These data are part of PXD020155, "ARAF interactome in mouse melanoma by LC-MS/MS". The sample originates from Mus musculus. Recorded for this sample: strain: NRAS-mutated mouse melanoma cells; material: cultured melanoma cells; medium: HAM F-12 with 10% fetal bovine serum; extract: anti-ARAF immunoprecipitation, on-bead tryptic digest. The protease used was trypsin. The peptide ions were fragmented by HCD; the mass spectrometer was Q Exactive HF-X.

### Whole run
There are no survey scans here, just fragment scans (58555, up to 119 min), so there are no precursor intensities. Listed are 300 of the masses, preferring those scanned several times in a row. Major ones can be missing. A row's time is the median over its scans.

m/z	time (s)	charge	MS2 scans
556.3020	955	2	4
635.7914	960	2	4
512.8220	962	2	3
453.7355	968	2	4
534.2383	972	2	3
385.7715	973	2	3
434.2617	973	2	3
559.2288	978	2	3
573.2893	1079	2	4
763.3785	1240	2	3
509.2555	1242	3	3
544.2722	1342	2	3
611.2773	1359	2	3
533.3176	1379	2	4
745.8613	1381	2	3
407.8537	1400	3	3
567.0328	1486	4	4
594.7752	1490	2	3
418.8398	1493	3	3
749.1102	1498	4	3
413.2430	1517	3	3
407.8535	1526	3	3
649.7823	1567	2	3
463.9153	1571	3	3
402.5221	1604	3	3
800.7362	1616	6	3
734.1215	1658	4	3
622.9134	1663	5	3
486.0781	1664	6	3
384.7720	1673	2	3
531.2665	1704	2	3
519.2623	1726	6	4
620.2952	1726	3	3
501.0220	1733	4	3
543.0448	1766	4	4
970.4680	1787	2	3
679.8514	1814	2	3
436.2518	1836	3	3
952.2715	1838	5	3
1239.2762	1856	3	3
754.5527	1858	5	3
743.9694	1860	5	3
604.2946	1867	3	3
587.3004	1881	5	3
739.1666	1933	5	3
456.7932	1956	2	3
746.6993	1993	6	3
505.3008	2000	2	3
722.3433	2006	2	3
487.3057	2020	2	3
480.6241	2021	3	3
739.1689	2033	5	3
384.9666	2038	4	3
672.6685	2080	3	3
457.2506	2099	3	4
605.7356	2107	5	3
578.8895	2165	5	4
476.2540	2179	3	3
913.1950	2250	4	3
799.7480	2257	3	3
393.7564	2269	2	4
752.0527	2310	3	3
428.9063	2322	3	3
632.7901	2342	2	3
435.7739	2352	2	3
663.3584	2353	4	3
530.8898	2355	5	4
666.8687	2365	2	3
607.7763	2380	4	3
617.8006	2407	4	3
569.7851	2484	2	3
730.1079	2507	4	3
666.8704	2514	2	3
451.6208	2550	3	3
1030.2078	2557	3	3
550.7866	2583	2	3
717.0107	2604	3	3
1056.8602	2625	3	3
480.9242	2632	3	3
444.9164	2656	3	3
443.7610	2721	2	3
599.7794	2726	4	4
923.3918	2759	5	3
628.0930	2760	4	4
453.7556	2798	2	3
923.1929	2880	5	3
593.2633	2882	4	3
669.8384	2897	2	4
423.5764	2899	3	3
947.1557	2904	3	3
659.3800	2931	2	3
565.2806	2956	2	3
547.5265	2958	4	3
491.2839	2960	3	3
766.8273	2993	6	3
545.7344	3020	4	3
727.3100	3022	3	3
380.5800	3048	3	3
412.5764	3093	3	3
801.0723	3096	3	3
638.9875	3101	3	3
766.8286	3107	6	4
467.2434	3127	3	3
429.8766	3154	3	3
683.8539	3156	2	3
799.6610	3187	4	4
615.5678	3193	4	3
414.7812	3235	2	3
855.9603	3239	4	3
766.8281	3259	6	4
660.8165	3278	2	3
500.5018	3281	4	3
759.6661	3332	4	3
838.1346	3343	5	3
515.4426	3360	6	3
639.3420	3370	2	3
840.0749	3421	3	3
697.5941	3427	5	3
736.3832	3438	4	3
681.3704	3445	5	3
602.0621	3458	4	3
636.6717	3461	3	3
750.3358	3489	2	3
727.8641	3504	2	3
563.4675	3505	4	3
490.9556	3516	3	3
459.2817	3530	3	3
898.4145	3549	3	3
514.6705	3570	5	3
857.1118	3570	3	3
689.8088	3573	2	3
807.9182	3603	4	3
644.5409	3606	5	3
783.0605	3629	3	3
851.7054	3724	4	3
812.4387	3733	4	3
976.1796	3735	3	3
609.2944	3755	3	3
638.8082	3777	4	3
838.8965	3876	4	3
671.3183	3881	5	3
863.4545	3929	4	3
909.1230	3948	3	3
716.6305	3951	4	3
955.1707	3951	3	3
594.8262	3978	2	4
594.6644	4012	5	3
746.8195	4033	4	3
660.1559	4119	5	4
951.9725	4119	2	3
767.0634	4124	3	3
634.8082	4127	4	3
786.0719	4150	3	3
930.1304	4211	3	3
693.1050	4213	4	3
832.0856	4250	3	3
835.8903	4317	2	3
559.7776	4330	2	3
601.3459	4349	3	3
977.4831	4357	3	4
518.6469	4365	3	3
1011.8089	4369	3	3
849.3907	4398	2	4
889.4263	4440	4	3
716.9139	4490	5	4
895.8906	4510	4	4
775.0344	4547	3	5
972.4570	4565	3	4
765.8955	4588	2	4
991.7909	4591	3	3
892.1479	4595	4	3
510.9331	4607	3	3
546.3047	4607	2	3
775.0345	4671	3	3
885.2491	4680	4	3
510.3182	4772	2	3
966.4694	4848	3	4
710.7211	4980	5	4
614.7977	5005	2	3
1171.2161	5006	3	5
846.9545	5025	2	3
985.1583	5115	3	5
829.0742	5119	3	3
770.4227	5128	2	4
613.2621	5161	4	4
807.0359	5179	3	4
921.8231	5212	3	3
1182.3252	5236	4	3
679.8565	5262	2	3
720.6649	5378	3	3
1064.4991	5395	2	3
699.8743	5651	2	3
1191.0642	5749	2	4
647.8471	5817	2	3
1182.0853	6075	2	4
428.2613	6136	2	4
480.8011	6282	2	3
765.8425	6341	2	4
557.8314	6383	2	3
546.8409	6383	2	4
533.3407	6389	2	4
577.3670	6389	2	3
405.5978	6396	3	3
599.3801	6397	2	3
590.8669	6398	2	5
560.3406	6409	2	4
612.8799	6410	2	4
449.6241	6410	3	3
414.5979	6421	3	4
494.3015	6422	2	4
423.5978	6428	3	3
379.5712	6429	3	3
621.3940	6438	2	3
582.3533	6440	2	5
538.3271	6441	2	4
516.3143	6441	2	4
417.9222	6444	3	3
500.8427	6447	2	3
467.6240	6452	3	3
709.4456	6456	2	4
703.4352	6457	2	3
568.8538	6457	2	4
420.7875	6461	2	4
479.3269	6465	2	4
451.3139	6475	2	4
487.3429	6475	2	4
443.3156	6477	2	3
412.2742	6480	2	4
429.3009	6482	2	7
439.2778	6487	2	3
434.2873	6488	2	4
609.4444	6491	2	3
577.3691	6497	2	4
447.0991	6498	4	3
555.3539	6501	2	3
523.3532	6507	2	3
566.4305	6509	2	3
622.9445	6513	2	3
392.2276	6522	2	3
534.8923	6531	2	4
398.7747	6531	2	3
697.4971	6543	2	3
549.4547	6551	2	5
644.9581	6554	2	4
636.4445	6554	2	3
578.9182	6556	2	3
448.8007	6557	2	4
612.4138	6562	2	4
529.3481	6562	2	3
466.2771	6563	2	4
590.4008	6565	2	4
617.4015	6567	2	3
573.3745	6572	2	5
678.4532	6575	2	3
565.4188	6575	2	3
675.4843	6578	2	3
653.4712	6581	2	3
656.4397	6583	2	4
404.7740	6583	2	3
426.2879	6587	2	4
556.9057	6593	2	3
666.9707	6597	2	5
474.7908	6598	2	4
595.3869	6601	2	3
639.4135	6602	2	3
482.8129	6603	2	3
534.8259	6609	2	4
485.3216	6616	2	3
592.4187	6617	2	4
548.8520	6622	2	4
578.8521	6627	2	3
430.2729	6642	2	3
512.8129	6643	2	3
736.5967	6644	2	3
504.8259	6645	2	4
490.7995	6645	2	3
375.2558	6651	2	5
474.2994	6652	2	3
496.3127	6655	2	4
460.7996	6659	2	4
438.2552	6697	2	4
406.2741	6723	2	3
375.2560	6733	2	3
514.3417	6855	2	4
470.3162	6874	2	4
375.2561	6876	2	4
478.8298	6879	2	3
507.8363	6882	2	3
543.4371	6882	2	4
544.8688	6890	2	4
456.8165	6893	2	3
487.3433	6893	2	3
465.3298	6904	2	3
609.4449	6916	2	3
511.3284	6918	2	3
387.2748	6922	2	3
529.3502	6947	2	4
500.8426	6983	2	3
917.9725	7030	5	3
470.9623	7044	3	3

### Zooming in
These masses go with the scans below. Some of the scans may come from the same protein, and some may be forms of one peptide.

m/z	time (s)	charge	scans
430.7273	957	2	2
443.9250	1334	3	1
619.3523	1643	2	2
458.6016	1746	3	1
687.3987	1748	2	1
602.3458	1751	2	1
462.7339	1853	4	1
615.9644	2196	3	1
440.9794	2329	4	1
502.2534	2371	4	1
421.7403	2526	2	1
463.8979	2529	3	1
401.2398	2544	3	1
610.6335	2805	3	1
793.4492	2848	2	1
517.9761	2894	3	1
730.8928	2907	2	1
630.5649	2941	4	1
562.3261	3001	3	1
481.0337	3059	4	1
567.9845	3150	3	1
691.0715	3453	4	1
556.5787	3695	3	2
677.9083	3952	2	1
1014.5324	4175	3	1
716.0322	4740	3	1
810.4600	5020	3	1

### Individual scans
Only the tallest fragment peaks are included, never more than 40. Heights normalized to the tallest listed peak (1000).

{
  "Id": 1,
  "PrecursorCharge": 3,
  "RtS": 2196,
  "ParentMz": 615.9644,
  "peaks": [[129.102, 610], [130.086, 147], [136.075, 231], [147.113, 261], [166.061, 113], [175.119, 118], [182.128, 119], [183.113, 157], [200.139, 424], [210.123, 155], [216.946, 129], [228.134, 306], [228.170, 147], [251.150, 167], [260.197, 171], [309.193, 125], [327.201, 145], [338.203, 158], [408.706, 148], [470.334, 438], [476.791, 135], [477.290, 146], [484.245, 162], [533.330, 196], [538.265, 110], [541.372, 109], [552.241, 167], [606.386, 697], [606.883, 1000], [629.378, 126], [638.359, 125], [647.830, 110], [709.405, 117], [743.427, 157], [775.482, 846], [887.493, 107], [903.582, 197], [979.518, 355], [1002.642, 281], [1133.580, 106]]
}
Peak annotations: 147.11 is y1 | 887.49 is y7 | 647.83 is y10^2 | 552.24 is b5 | 129.10 is y1-18 | 130.09 is y1-17 | 136.08 is immonium Y
First choice: VAHEDPM[+15.9949]YDIIRENK 60%

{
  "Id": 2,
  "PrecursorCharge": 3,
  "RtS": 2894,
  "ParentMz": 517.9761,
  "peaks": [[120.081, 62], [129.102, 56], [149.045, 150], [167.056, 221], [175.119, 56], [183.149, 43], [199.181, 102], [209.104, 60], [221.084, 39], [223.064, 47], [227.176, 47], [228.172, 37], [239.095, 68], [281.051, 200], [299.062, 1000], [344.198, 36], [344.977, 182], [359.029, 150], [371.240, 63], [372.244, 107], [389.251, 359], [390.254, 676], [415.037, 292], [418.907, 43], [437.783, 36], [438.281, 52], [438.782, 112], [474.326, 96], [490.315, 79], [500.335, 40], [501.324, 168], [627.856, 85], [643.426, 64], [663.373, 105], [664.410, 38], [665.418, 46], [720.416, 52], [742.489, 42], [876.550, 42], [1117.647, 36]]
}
Peak annotations: 643.43 is y6 | 742.49 is y7 | 1117.65 is y10 | 627.86 is y11^2 | 418.91 is y11^3 | 663.37 is y12^2 | 227.18 is b2 | 129.10 is y1-18 | 199.18 is a2 | 120.08 is immonium F
First choice: ILAHNNFVGRLIGK 90%

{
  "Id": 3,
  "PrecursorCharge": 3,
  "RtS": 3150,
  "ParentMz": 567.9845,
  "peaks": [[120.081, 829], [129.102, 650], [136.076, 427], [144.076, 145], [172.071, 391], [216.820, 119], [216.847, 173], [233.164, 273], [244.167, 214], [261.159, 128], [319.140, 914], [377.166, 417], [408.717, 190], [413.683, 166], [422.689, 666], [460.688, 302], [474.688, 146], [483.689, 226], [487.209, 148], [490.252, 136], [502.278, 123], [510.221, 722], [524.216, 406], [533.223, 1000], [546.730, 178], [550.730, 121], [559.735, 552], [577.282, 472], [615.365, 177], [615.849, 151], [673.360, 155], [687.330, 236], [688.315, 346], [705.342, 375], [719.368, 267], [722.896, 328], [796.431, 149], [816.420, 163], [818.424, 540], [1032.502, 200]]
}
Peak annotations: 719.37 is y6 | 816.42 is y7 | 408.72 is y7^2 | 502.28 is b4 | 615.37 is b5 | 129.10 is y1-18
First choice: VRM[+15.9949]VIITGPPEAQFK 90%

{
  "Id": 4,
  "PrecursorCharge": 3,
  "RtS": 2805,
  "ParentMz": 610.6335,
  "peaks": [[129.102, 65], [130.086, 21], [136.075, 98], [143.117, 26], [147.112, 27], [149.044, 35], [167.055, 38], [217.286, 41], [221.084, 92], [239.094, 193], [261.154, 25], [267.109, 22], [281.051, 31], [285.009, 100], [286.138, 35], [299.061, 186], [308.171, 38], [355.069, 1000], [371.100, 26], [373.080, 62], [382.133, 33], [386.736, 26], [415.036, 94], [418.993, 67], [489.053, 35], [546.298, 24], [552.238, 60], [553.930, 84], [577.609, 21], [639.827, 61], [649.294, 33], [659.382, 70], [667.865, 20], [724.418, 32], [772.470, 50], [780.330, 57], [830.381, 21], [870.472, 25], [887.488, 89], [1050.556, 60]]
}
Peak annotations: 147.11 is y1 | 261.15 is y2 | 546.30 is y4 | 659.38 is y5 | 772.47 is y6 | 386.74 is y6^2 | 887.49 is y7 | 1050.56 is y8 | 639.83 is y10^2 | 553.93 is y13^3 | 577.61 is y14^3 | 308.17 is b3 | 552.24 is b5 | 649.29 is b6 | 780.33 is b7 | 129.10 is y1-18 | 130.09 is y1-17 | 870.47 is y7-17 | 143.12 is a2 | 382.13 is internal-HED | 136.08 is immonium Y
First choice: VAHEDPMYDIIRENK 99%

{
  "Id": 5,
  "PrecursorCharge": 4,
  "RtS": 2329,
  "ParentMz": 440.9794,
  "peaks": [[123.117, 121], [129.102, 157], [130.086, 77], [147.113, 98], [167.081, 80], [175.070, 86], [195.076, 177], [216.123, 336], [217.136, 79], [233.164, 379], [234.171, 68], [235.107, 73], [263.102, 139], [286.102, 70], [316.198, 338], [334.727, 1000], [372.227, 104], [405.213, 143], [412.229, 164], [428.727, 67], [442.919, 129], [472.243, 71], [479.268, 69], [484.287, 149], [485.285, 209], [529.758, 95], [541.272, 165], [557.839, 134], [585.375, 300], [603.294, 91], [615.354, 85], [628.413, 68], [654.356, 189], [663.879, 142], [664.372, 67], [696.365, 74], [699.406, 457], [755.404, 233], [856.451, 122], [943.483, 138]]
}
Peak annotations: 147.11 is y1 | 316.20 is y5^2 | 557.84 is y9^2 | 372.23 is y9^3 | 615.35 is y10^2 | 663.88 is y11^2 | 442.92 is y11^3 | 129.10 is y1-18 | 130.09 is y1-17
First choice: EM[+15.9949]GTPDVRIDTRLNK 90%
Probably co-isolated: LFDSTTLEHQK (3+, m/z 440.23): 412.23 is y3 | 541.27 is y4 | 654.36 is y5 | 755.40 is y6 | 856.45 is y7 | 943.48 is y8

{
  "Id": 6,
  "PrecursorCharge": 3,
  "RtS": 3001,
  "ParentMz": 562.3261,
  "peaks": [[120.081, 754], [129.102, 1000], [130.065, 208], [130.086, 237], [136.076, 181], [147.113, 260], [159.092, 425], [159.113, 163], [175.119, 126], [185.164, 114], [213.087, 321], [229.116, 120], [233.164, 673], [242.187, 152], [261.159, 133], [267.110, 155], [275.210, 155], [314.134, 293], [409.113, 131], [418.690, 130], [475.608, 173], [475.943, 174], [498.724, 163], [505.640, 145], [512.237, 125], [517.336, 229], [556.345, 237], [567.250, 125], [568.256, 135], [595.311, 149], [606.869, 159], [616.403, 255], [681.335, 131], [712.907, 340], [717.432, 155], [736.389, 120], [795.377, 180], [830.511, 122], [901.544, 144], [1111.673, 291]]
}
Peak annotations: 147.11 is y1 | 275.21 is y2 | 717.43 is y6 | 830.51 is y7 | 901.54 is y8 | 1111.67 is y10 | 556.35 is y10^2 | 606.87 is y11^2 | 712.91 is y13^2 | 475.61 is y13^3 | 261.16 is b2 | 129.10 is y1-18 | 130.09 is y1-17 | 233.16 is a2 | 213.09 is internal-PD | 314.13 is internal-PDT | 595.31 is internal-PDTPLA | 120.08 is immonium F | 475.94 is y13^3 iso1
First choice: LFPDTPLALEANKKK 99%

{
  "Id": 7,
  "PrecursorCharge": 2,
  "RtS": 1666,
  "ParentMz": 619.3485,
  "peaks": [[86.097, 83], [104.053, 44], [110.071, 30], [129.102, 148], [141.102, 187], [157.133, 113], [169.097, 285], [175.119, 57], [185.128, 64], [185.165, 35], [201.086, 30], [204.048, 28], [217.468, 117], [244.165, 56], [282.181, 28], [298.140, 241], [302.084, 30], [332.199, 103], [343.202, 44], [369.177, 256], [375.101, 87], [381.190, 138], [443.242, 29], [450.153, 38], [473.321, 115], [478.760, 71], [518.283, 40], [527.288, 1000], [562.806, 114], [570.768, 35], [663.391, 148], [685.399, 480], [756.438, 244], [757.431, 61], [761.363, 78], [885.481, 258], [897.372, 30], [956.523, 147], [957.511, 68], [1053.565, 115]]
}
Peak annotations: 175.12 is y1 | 473.32 is y4 | 685.40 is y6 | 343.20 is y6^2 | 756.44 is y7 | 885.48 is y8 | 443.24 is y8^2 | 956.52 is y9 | 478.76 is y9^2 | 1053.57 is y10 | 527.29 is y10^2 | 562.81 is y11^2 | 185.13 is b2 | 282.18 is b3 | 518.28 is y10-18^2 | 157.13 is a2 | 141.10 is internal-AP-28 | 169.10 is internal-AP | 201.09 is internal-AE | 298.14 is internal-PAE | 369.18 is internal-APAE | 86.10 is immonium L/I
First choice: IAPAEAPDAKVR 99%

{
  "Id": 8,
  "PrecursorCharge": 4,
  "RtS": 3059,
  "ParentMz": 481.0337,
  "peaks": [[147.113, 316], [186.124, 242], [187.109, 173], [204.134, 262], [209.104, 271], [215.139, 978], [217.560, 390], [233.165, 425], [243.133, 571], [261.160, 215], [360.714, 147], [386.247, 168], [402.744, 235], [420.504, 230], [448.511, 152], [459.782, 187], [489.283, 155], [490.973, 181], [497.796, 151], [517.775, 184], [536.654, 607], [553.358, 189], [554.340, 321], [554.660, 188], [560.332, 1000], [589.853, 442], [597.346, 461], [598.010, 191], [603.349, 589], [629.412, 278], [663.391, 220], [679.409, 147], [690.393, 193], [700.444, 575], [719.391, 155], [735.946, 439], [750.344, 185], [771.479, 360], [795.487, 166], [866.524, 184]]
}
Peak annotations: 147.11 is y1 | 204.13 is y2 | 629.41 is y6 | 700.44 is y7 | 771.48 is y8 | 386.25 is y8^2 | 459.78 is y9^2 | 679.41 is y13^2 | 735.95 is y14^2 | 490.97 is y14^3 | 536.65 is y15^3 | 402.74 is y15^4 | 560.33 is y16^3 | 420.50 is y16^4 | 603.35 is y17^3 | 243.13 is b2 | 360.71 is b6^2 | 186.12 is y2-18 | 187.11 is y2-17 | 795.49 is y15-18^2 | 215.14 is a2 | 209.10 is internal-AH
First choice: LEAHIRVPSFAAGRVIGK 99%

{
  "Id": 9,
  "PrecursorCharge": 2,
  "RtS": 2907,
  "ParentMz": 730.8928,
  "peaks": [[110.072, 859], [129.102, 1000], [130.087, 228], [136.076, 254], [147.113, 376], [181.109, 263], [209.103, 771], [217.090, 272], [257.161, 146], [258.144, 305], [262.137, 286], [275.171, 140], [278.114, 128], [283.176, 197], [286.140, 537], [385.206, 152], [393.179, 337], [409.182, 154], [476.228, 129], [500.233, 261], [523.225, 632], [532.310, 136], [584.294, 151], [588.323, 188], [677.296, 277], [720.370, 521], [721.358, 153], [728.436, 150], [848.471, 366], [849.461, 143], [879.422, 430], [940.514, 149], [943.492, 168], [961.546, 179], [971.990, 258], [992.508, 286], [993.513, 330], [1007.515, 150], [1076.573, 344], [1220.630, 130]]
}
Peak annotations: 147.11 is y1 | 275.17 is y2 | 532.31 is y5 | 720.37 is y7 | 848.47 is y8 | 961.55 is y9 | 1076.57 is y10 | 588.32 is y11^2 | 286.14 is b3 | 385.21 is b4 | 500.23 is b5 | 129.10 is y1-18 | 130.09 is y1-17 | 257.16 is y2-18 | 258.14 is a3
First choice: GDIVDIKGMGTVQK 99%
Probably co-isolated: HAAENPGKYNILGTNTIMDK (3+, m/z 729.70): 209.10 is b2 | 262.14 is y2 | 393.18 is y3 | 409.18 is b4 | 523.23 is b5 | 677.30 is b7 | 879.42 is y8 | 992.51 is y9

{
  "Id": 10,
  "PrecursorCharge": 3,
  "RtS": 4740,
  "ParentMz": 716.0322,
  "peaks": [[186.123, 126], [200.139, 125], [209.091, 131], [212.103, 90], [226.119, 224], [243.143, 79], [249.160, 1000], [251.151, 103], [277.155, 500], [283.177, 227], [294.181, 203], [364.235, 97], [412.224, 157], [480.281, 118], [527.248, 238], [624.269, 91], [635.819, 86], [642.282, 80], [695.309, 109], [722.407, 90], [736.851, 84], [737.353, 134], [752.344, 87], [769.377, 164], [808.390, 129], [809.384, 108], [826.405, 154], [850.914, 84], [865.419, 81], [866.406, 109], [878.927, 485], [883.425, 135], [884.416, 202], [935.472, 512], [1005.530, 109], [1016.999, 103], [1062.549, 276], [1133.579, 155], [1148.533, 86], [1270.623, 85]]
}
Peak annotations: 294.18 is y2 | 480.28 is y4 | 722.41 is y6 | 1005.53 is y9 | 1062.55 is y10 | 1133.58 is y11 | 1270.62 is y12 | 635.82 is y12^2 | 736.85 is y14^2 | 878.93 is y17^2 | 935.47 is y18^2 | 1017.00 is y19^2 | 277.16 is b2 | 769.38 is b15^2 | 249.16 is a2 | 226.12 is internal-AGP | 737.35 is y14^2 iso1
First choice: LYIGNLSDHAGPADLESVFK 99%

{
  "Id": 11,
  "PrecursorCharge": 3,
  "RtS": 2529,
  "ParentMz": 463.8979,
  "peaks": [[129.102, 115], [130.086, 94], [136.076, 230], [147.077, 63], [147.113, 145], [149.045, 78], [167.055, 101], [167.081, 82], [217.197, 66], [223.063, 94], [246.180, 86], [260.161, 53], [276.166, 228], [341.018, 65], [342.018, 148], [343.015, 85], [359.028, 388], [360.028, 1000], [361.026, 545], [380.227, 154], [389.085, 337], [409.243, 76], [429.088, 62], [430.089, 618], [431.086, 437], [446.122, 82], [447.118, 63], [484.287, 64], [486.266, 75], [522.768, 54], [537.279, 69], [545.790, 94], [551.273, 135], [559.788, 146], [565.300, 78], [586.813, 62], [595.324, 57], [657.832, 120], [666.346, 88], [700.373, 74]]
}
Peak annotations: 276.17 is y2 | 380.23 is y6^2 | 486.27 is y8^2 | 565.30 is y10^2
First choice: EMGTPDVRIDTR 90%

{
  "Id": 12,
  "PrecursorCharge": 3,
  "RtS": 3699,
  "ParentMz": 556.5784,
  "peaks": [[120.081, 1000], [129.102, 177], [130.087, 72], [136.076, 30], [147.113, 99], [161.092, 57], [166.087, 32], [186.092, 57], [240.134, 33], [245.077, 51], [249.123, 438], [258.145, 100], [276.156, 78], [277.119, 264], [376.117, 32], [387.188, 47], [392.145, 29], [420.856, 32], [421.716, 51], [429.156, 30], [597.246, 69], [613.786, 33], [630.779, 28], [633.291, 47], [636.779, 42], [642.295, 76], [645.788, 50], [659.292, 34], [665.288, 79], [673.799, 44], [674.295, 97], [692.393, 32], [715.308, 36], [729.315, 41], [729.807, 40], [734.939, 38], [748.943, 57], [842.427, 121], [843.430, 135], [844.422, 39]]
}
Peak annotations: 147.11 is y1 | 276.16 is y2 | 240.13 is b2 | 249.12 is b4^2 | 597.25 is b9^2 | 129.10 is y1-18 | 130.09 is y1-17 | 258.15 is y2-18 | 387.19 is y3-17 | 136.08 is immonium Y
First choice: [-17.0265]-QKEQQEYM[+15.9949]EAQEK 90%

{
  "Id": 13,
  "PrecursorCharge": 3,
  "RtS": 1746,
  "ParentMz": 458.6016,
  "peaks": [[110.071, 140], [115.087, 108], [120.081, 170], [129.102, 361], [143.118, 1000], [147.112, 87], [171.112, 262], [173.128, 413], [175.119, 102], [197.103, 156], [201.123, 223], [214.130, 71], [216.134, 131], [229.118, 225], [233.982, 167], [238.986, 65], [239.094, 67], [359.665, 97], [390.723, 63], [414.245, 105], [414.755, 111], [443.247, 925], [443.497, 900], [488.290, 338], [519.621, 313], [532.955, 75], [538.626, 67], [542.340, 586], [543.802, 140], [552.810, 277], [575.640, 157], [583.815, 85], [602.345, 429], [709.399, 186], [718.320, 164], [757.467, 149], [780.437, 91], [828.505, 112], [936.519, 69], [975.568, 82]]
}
Peak annotations: 147.11 is y1 | 542.34 is y5 | 757.47 is y7 | 828.51 is y8 | 414.76 is y8^2 | 975.57 is y9 | 488.29 is y9^2 | 552.81 is y10^2 | 602.35 is y11^2 | 171.11 is b2 | 129.10 is y1-18 | 543.80 is y10-18^2 | 143.12 is a2 | 201.12 is internal-VE-28 | 216.13 is internal-SK | 229.12 is internal-VE | 120.08 is immonium F
First choice: GIVEFASKPAARK 99%

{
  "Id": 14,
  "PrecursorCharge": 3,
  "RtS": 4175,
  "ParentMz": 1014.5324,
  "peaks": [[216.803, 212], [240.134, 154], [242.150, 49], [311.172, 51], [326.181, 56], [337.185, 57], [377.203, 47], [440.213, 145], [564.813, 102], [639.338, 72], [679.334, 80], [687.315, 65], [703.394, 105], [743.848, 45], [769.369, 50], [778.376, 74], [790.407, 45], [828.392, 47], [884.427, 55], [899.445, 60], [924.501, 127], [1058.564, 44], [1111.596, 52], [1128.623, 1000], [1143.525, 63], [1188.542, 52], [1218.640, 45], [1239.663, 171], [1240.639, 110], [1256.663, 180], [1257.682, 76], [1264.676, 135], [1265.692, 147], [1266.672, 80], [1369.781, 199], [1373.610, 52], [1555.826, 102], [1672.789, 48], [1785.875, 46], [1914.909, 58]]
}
Peak annotations: 377.20 is y3 | 703.39 is y6 | 1128.62 is y10 | 564.81 is y10^2 | 1256.66 is y11 | 1369.78 is y12 | 899.45 is b10 | 1188.54 is b13 | 1373.61 is b15 | 687.32 is b15^2 | 743.85 is b16^2 | 1672.79 is b18 | 1785.88 is b19 | 1111.60 is y10-17 | 1239.66 is y11-17 | 326.18 is b4-18 | 778.38 is b17-18^2 | 828.39 is b18-17^2 | 884.43 is b19-18^2 | 242.15 is internal-QL | 639.34 is internal-PNTINV
First choice: GTGKPGSLSNSSDGQLSVLQPNTINVLTEK 90%

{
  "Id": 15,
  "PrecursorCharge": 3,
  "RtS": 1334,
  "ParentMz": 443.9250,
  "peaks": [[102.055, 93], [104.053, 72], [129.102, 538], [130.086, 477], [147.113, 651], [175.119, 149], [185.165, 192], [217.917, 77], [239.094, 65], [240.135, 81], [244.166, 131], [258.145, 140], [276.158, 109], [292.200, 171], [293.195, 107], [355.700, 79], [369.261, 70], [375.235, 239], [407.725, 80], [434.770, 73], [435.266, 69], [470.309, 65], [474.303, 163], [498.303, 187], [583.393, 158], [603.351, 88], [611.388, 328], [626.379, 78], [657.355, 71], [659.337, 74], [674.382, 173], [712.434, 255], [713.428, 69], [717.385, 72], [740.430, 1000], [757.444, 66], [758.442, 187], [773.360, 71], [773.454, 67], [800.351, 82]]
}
Peak annotations: 175.12 is y1 | 375.24 is y3 | 474.30 is y4 | 603.35 is y5 | 717.39 is y6 | 355.70 is b7-17^2 | 102.06 is immonium E
First choice: KGRSAINEVVTR 90%

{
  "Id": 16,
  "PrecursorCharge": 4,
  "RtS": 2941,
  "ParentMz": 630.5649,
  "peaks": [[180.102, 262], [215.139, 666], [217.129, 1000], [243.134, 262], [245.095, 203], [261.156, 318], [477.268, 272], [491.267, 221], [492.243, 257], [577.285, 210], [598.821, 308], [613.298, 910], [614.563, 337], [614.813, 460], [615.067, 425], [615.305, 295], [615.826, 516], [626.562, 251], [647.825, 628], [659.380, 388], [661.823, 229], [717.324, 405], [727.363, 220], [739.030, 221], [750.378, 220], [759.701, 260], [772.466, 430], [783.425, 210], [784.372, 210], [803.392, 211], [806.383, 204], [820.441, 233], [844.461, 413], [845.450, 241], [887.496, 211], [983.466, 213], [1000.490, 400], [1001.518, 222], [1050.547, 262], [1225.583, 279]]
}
Against scan 4, this peptide measures about 689.35 Da heavier. The peaks in common include that scan's y2, y5, y6, y7 and y8.
Peak annotations: 261.16 is y2 | 659.38 is y5 | 772.47 is y6 | 887.50 is y7 | 1050.55 is y8 | 647.83 is y10^2 | 759.70 is y18^3 | 243.13 is b2 | 844.46 is b7 | 491.27 is b8^2 | 1225.58 is b10 | 613.30 is b10^2 | 661.82 is b11^2 | 615.83 is y10-64^2 | 215.14 is a2 | 614.56 is prec-64^4 | 245.10 is internal-PM[+15.9949] | 614.81 is prec-64^4 iso1 | 615.07 is prec-64^4 iso2
First choice: LEQFRVAHEDPM[+15.9949]YDIIRENK 99%

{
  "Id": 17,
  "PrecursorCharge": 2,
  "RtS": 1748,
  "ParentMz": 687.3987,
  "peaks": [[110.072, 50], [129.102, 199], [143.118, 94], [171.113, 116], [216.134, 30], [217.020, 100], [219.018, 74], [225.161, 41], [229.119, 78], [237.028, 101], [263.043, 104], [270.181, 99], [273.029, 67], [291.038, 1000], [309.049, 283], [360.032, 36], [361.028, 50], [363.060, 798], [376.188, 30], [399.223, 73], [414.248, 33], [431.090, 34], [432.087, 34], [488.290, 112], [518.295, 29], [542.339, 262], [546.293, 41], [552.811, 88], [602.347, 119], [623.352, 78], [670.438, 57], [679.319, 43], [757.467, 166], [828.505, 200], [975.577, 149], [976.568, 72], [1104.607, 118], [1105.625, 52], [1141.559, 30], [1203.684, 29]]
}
The same neutral mass as scan 13, at another charge and at about the same time. The peaks in common include that scan's b2, y5, y7, y8, y9, y9^2, y10^2 and y11^2.
Peak annotations: 542.34 is y5 | 670.44 is y6 | 757.47 is y7 | 828.51 is y8 | 975.58 is y9 | 488.29 is y9^2 | 1104.61 is y10 | 552.81 is y10^2 | 1203.68 is y11 | 602.35 is y11^2 | 171.11 is b2 | 270.18 is b3 | 399.22 is b4 | 546.29 is b5 | 129.10 is y1-18 | 143.12 is a2 | 518.30 is a5 | 376.19 is internal-VEF
First choice: GIVEFASKPAARK 99%

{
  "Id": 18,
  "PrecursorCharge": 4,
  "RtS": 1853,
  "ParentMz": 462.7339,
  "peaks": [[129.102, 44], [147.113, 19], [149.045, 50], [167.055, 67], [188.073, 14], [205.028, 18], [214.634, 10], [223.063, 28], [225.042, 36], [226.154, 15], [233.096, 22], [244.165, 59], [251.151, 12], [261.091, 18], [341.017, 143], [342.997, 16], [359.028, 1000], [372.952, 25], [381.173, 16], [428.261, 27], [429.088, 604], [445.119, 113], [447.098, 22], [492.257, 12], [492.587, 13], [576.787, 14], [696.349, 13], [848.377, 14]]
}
Peak annotations: 147.11 is y1 | 244.17 is y2 | 492.26 is y13^3 | 261.09 is b2 | 696.35 is b6 | 576.79 is b10^2 | 129.10 is y1-18 | 226.15 is y2-18 | 233.10 is a2 | 492.59 is y13^3 iso1
First choice: MELHGKPMEVEHSVPK 90%

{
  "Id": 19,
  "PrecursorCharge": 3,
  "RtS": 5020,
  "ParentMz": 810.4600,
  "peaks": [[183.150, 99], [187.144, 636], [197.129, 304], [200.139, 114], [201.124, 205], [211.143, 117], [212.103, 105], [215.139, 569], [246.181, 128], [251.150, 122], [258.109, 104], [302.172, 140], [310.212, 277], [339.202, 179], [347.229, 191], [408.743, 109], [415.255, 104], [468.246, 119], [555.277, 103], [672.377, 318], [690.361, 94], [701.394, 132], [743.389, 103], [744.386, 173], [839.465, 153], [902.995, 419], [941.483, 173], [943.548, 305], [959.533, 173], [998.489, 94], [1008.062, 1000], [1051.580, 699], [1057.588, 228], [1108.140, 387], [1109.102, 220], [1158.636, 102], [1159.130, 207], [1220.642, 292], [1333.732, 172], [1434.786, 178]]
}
Peak annotations: 246.18 is y2 | 347.23 is y3 | 943.55 is y8 | 1057.59 is y9 | 1220.64 is y10 | 1333.73 is y11 | 1434.79 is y12 | 903.00 is y15^2 | 959.53 is y16^2 | 1008.06 is y17^2 | 1051.58 is y18^2 | 1158.64 is y20^2 | 215.14 is b2 | 415.26 is b4 | 197.13 is b2-18 | 310.21 is b3-18 | 187.14 is a2 | 183.15 is internal-PL-28 | 201.12 is internal-IS | 211.14 is internal-PL | 212.10 is internal-NP | 258.11 is internal-QE | 302.17 is internal-TIS | 339.20 is internal-PLQ | 468.25 is internal-PLQE | 1159.13 is y20^2 iso1
First choice: ITISPLQELTLYNPERTITVK 99%

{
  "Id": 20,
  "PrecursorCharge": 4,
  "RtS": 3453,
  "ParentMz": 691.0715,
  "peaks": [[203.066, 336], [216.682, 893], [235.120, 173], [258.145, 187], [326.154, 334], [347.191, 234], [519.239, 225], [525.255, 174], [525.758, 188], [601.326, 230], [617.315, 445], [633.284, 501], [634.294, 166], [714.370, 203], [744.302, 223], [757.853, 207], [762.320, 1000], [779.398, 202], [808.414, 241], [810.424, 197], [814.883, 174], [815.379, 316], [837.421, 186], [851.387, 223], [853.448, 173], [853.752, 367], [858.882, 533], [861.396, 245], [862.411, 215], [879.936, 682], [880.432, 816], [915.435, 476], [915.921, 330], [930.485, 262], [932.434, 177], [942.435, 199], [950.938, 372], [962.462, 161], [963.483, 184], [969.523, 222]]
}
Peak annotations: 347.19 is y3 | 519.24 is y5 | 633.28 is y6 | 762.32 is y7 | 861.40 is y8 | 932.43 is y9 | 779.40 is y14^2 | 853.75 is y22^3 | 203.07 is b2 | 851.39 is b14^2 | 915.44 is b15^2 | 950.94 is b16^2 | 634.29 is b16^3 | 258.15 is y2-18 | 744.30 is y7-18 | 942.44 is b16-17^2
First choice: SDTNEWNKNDDRLLQAVENGDAEK 90%

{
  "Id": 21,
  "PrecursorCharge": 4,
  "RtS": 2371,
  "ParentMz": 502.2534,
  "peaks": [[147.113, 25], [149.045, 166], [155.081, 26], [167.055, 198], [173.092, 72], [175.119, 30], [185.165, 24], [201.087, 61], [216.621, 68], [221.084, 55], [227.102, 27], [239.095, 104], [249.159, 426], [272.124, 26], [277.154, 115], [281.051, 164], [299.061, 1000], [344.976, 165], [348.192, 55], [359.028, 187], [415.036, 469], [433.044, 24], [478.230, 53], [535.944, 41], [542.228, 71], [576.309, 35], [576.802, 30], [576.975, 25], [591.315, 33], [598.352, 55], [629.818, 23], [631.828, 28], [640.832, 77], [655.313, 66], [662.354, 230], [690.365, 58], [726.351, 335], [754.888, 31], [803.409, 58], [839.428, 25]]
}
Peak annotations: 147.11 is y1 | 576.31 is y9^2 | 640.83 is y10^2 | 690.37 is y11^2 | 754.89 is y12^2 | 803.41 is y13^2 | 535.94 is y13^3 | 201.09 is b2 | 272.12 is b3 | 631.83 is y10-18^2 | 173.09 is a2
First choice: AEAEPEVEVEVYRRDSK 90%
Probably co-isolated: YIAITM[+15.9949]M[+15.9949]K (2+, m/z 501.75): 277.15 is b2 | 348.19 is b3 | 542.23 is y4 | 655.31 is y5 | 726.35 is y6

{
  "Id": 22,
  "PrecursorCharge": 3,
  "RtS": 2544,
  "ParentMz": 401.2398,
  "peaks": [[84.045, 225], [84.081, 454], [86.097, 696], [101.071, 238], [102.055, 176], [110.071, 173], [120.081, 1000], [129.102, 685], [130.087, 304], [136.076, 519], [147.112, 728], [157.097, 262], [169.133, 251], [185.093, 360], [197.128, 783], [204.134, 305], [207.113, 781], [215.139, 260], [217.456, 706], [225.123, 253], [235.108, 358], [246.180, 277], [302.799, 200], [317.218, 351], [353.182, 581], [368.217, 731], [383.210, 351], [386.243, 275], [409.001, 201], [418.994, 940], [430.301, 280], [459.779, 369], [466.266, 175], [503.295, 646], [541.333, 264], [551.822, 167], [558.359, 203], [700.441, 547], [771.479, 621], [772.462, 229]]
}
Against scan 8, this peptide measures about 719.41 Da lighter. Recurring here: scan 8's y1, y2, y7, y8, y8^2 and y9^2.
Peak annotations: 147.11 is y1 | 204.13 is y2 | 317.22 is y3 | 700.44 is y7 | 771.48 is y8 | 386.24 is y8^2 | 459.78 is y9^2 | 503.30 is y10^2 | 551.82 is y11^2 | 368.22 is y11^3 | 197.13 is b2 | 129.10 is y1-18 | 130.09 is y1-17 | 169.13 is a2 | 157.10 is internal-PS-28 | 185.09 is internal-PS | 207.11 is internal-SF-28 | 235.11 is internal-SF | 84.08 is immonium K-17 | 86.10 is immonium L/I | 120.08 is immonium F
First choice: VPSFAAGRVIGK 99%

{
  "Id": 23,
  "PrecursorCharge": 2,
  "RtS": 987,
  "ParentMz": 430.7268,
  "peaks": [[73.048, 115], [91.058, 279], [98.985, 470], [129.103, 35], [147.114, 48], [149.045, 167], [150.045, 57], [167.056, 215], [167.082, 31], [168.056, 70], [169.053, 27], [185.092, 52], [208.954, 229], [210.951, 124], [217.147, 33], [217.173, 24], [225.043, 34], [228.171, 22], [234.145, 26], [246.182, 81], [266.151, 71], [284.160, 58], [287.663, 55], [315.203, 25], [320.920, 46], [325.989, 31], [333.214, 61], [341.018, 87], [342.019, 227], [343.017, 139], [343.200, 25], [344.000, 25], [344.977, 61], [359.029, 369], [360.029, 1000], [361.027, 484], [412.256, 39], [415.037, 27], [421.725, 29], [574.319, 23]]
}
Peak annotations: 147.11 is y1 | 234.15 is y2 | 333.21 is y3 | 574.32 is y6 | 287.66 is y6^2 | 129.10 is y1-18 | 315.20 is y3-18 | 421.73 is prec-18^2
First choice: QASPGSVSK 90%

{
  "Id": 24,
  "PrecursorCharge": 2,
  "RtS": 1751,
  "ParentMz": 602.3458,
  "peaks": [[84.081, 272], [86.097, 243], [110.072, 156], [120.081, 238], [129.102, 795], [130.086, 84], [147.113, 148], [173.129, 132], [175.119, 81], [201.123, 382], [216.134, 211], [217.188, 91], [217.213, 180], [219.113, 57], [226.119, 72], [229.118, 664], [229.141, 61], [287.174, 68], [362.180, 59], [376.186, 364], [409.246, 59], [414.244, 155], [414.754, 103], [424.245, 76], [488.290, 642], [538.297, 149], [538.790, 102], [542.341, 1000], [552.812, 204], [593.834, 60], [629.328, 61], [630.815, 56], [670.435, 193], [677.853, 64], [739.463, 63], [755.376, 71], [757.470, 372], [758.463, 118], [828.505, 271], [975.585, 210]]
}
Against scan 17, the neutral mass is about 170.11 Da lighter. Recurring here: scan 17's y5, y6, y7, y8, y9^2 and y10^2. Moved by the same mass: scan 17's b4 to 229.12 (b2 here), b5 to 376.19 (b3 here).
Peak annotations: 147.11 is y1 | 542.34 is y5 | 670.44 is y6 | 757.47 is y7 | 828.51 is y8 | 414.75 is y8^2 | 488.29 is y9^2 | 552.81 is y10^2 | 229.12 is b2 | 376.19 is b3 | 129.10 is y1-18 | 130.09 is y1-17 | 739.46 is y7-18 | 201.12 is a2 | 593.83 is prec-17^2 | 216.13 is internal-SK | 219.11 is internal-FA | 287.17 is internal-ASK | 84.08 is immonium K-17 | 120.08 is immonium F
First choice: VEFASKPAARK 99%

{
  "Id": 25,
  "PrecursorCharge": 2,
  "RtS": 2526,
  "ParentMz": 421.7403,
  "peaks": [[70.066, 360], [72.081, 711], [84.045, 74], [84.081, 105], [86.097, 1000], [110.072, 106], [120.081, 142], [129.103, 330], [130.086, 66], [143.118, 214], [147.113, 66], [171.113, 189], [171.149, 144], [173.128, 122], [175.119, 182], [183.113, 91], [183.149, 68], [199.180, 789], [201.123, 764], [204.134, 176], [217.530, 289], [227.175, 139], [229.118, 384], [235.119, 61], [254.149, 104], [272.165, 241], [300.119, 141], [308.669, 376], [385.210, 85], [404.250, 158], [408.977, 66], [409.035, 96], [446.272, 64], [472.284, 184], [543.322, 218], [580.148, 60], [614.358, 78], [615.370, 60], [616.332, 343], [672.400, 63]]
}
Peak annotations: 175.12 is y1 | 446.27 is y4 | 543.32 is y5 | 272.17 is y5^2 | 614.36 is y6 | 229.12 is b2 | 201.12 is a2 | 70.07 is immonium P | 86.10 is immonium L/I
First choice: DLAPTGIR 65%

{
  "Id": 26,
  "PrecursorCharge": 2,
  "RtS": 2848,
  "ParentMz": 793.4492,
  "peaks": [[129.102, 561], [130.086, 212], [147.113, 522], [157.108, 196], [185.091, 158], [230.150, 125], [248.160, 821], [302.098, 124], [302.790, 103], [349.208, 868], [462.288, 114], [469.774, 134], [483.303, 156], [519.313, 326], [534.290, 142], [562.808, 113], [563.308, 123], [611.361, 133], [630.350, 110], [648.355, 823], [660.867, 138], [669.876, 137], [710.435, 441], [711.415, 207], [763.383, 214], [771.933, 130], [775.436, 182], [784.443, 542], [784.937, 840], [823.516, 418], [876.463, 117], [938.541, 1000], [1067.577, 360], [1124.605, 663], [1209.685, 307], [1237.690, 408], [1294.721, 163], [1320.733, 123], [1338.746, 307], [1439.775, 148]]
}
Peak annotations: 147.11 is y1 | 248.16 is y2 | 349.21 is y3 | 462.29 is y4 | 519.31 is y5 | 648.36 is y6 | 763.38 is y7 | 876.46 is y8 | 483.30 is b4 | 611.36 is b6 | 710.44 is b7 | 823.52 is b8 | 938.54 is b9 | 469.77 is b9^2 | 1067.58 is b10 | 534.29 is b10^2 | 1124.61 is b11 | 562.81 is b11^2 | 1237.69 is b12 | 1338.75 is b13 | 669.88 is b13^2 | 1439.78 is b14 | 129.10 is y1-18 | 130.09 is y1-17 | 230.15 is y2-18 | 630.35 is y6-18 | 1320.73 is b13-18 | 660.87 is b13-18^2 | 784.44 is prec-18^2 | 784.94 is prec-17^2 | 302.10 is internal-DEG | 563.31 is b11^2 iso1
First choice: RQVVGAVIDEGLTTK 99%

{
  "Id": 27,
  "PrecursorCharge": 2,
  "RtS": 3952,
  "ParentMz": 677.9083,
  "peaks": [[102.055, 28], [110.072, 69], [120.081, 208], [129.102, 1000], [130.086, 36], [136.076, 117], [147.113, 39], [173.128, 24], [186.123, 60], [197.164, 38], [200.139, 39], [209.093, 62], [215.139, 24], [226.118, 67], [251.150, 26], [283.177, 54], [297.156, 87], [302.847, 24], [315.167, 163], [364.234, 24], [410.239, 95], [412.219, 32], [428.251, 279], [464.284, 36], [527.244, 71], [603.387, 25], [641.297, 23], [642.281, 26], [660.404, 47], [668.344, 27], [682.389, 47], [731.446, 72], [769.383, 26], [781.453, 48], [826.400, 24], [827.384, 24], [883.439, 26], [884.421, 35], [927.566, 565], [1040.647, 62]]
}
Peak annotations: 147.11 is y1 | 603.39 is y5 | 660.40 is y6 | 731.45 is y7 | 927.57 is y9 | 464.28 is y9^2 | 1040.65 is y10 | 315.17 is b3 | 428.25 is b4 | 129.10 is y1-18 | 130.09 is y1-17 | 297.16 is b3-18 | 410.24 is b4-18 | 200.14 is internal-AK | 226.12 is internal-AGP | 120.08 is immonium F
First choice: DAKIPVAGPFLVK 99%

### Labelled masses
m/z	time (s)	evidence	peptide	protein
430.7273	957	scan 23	QASPGSVSK	Igf2bp3
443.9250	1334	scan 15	KGRSAINEVVTR	Rpl31
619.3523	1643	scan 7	IAPAEAPDAKVR	Igf2bp3
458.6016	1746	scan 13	GIVEFASKPAARK	Sfpq
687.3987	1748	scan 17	GIVEFASKPAARK	Sfpq
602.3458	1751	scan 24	VEFASKPAARK	Sfpq
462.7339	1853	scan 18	MELHGKPMEVEHSVPK	Igf2bp3
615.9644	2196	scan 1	VAHEDPM[+15.9949]YDIIRENK (uncertain)	rp9, if the peptide is right
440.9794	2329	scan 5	EM[+15.9949]GTPDVRIDTRLNK	Rpl31
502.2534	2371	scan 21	AEAEPEVEVEVYRRDSK	Uncharacterized protein KIAA0930 homolog (Q3UE31)
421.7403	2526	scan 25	DLAPTGIR (uncertain)	Hsd17b10, if the peptide is right
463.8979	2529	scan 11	EMGTPDVRIDTR	Rpl31
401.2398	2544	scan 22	VPSFAAGRVIGK	Igf2bp3
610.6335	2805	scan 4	VAHEDPMYDIIRENK	rp9
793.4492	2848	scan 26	RQVVGAVIDEGLTTK	Uncharacterized protein C11orf98 homolog (Q9D937)
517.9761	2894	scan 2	ILAHNNFVGRLIGK	Igf2bp3 (or a close relative)
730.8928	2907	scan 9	GDIVDIKGMGTVQK	Rpl21
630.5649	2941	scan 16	LEQFRVAHEDPM[+15.9949]YDIIRENK	rp9
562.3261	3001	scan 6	LFPDTPLALEANKKK	Ilf3
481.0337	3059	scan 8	LEAHIRVPSFAAGRVIGK	Igf2bp3
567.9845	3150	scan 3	VRM[+15.9949]VIITGPPEAQFK	Igf2bp3
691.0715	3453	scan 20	SDTNEWNKNDDRLLQAVENGDAEK	Rai14
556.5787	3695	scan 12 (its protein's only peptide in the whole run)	[-17.0265]-QKEQQEYM[+15.9949]EAQEK	Gbp6 (rests on one peptide)
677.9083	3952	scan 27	DAKIPVAGPFLVK	Igf2bp3
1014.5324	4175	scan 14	GTGKPGSLSNSSDGQLSVLQPNTINVLTEK	Bap1
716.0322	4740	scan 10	LYIGNLSDHAGPADLESVFK	Igf2bp3
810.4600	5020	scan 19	ITISPLQELTLYNPERTITVK	Igf2bp3

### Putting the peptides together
- Scans 2, 3, 7, 8, 10, 18, 19, 22, 23 and 27: 10 peptides of Insulin-like growth factor 2 mRNA-binding protein 3 (Igf2bp3, Q9CPN8). These scans cover residues 4-36, 61-76, 182-190, 281-294, 310-330, 441-465 and 488-505 of its 579 residues. 1 of the peptides could also come from a close relative.
- Scans 4 and 16: 2 peptides of Retinitis pigmentosa 9 protein homolog (rp9, P97762). These scans cover residues 122-141 of its 213 residues. Scan 1 may belong here too.
- Scans 5, 11 and 15: 3 peptides of Large ribosomal subunit protein eL31 (Rpl31, P62900). These scans cover residues 12-23 and 56-70 of its 125 residues.
- Scans 13, 17 and 24: 2 peptides of Splicing factor, proline- and glutamine-rich (Sfpq, Q8VIJ6). These scans cover residues 406-418 of its 699 residues.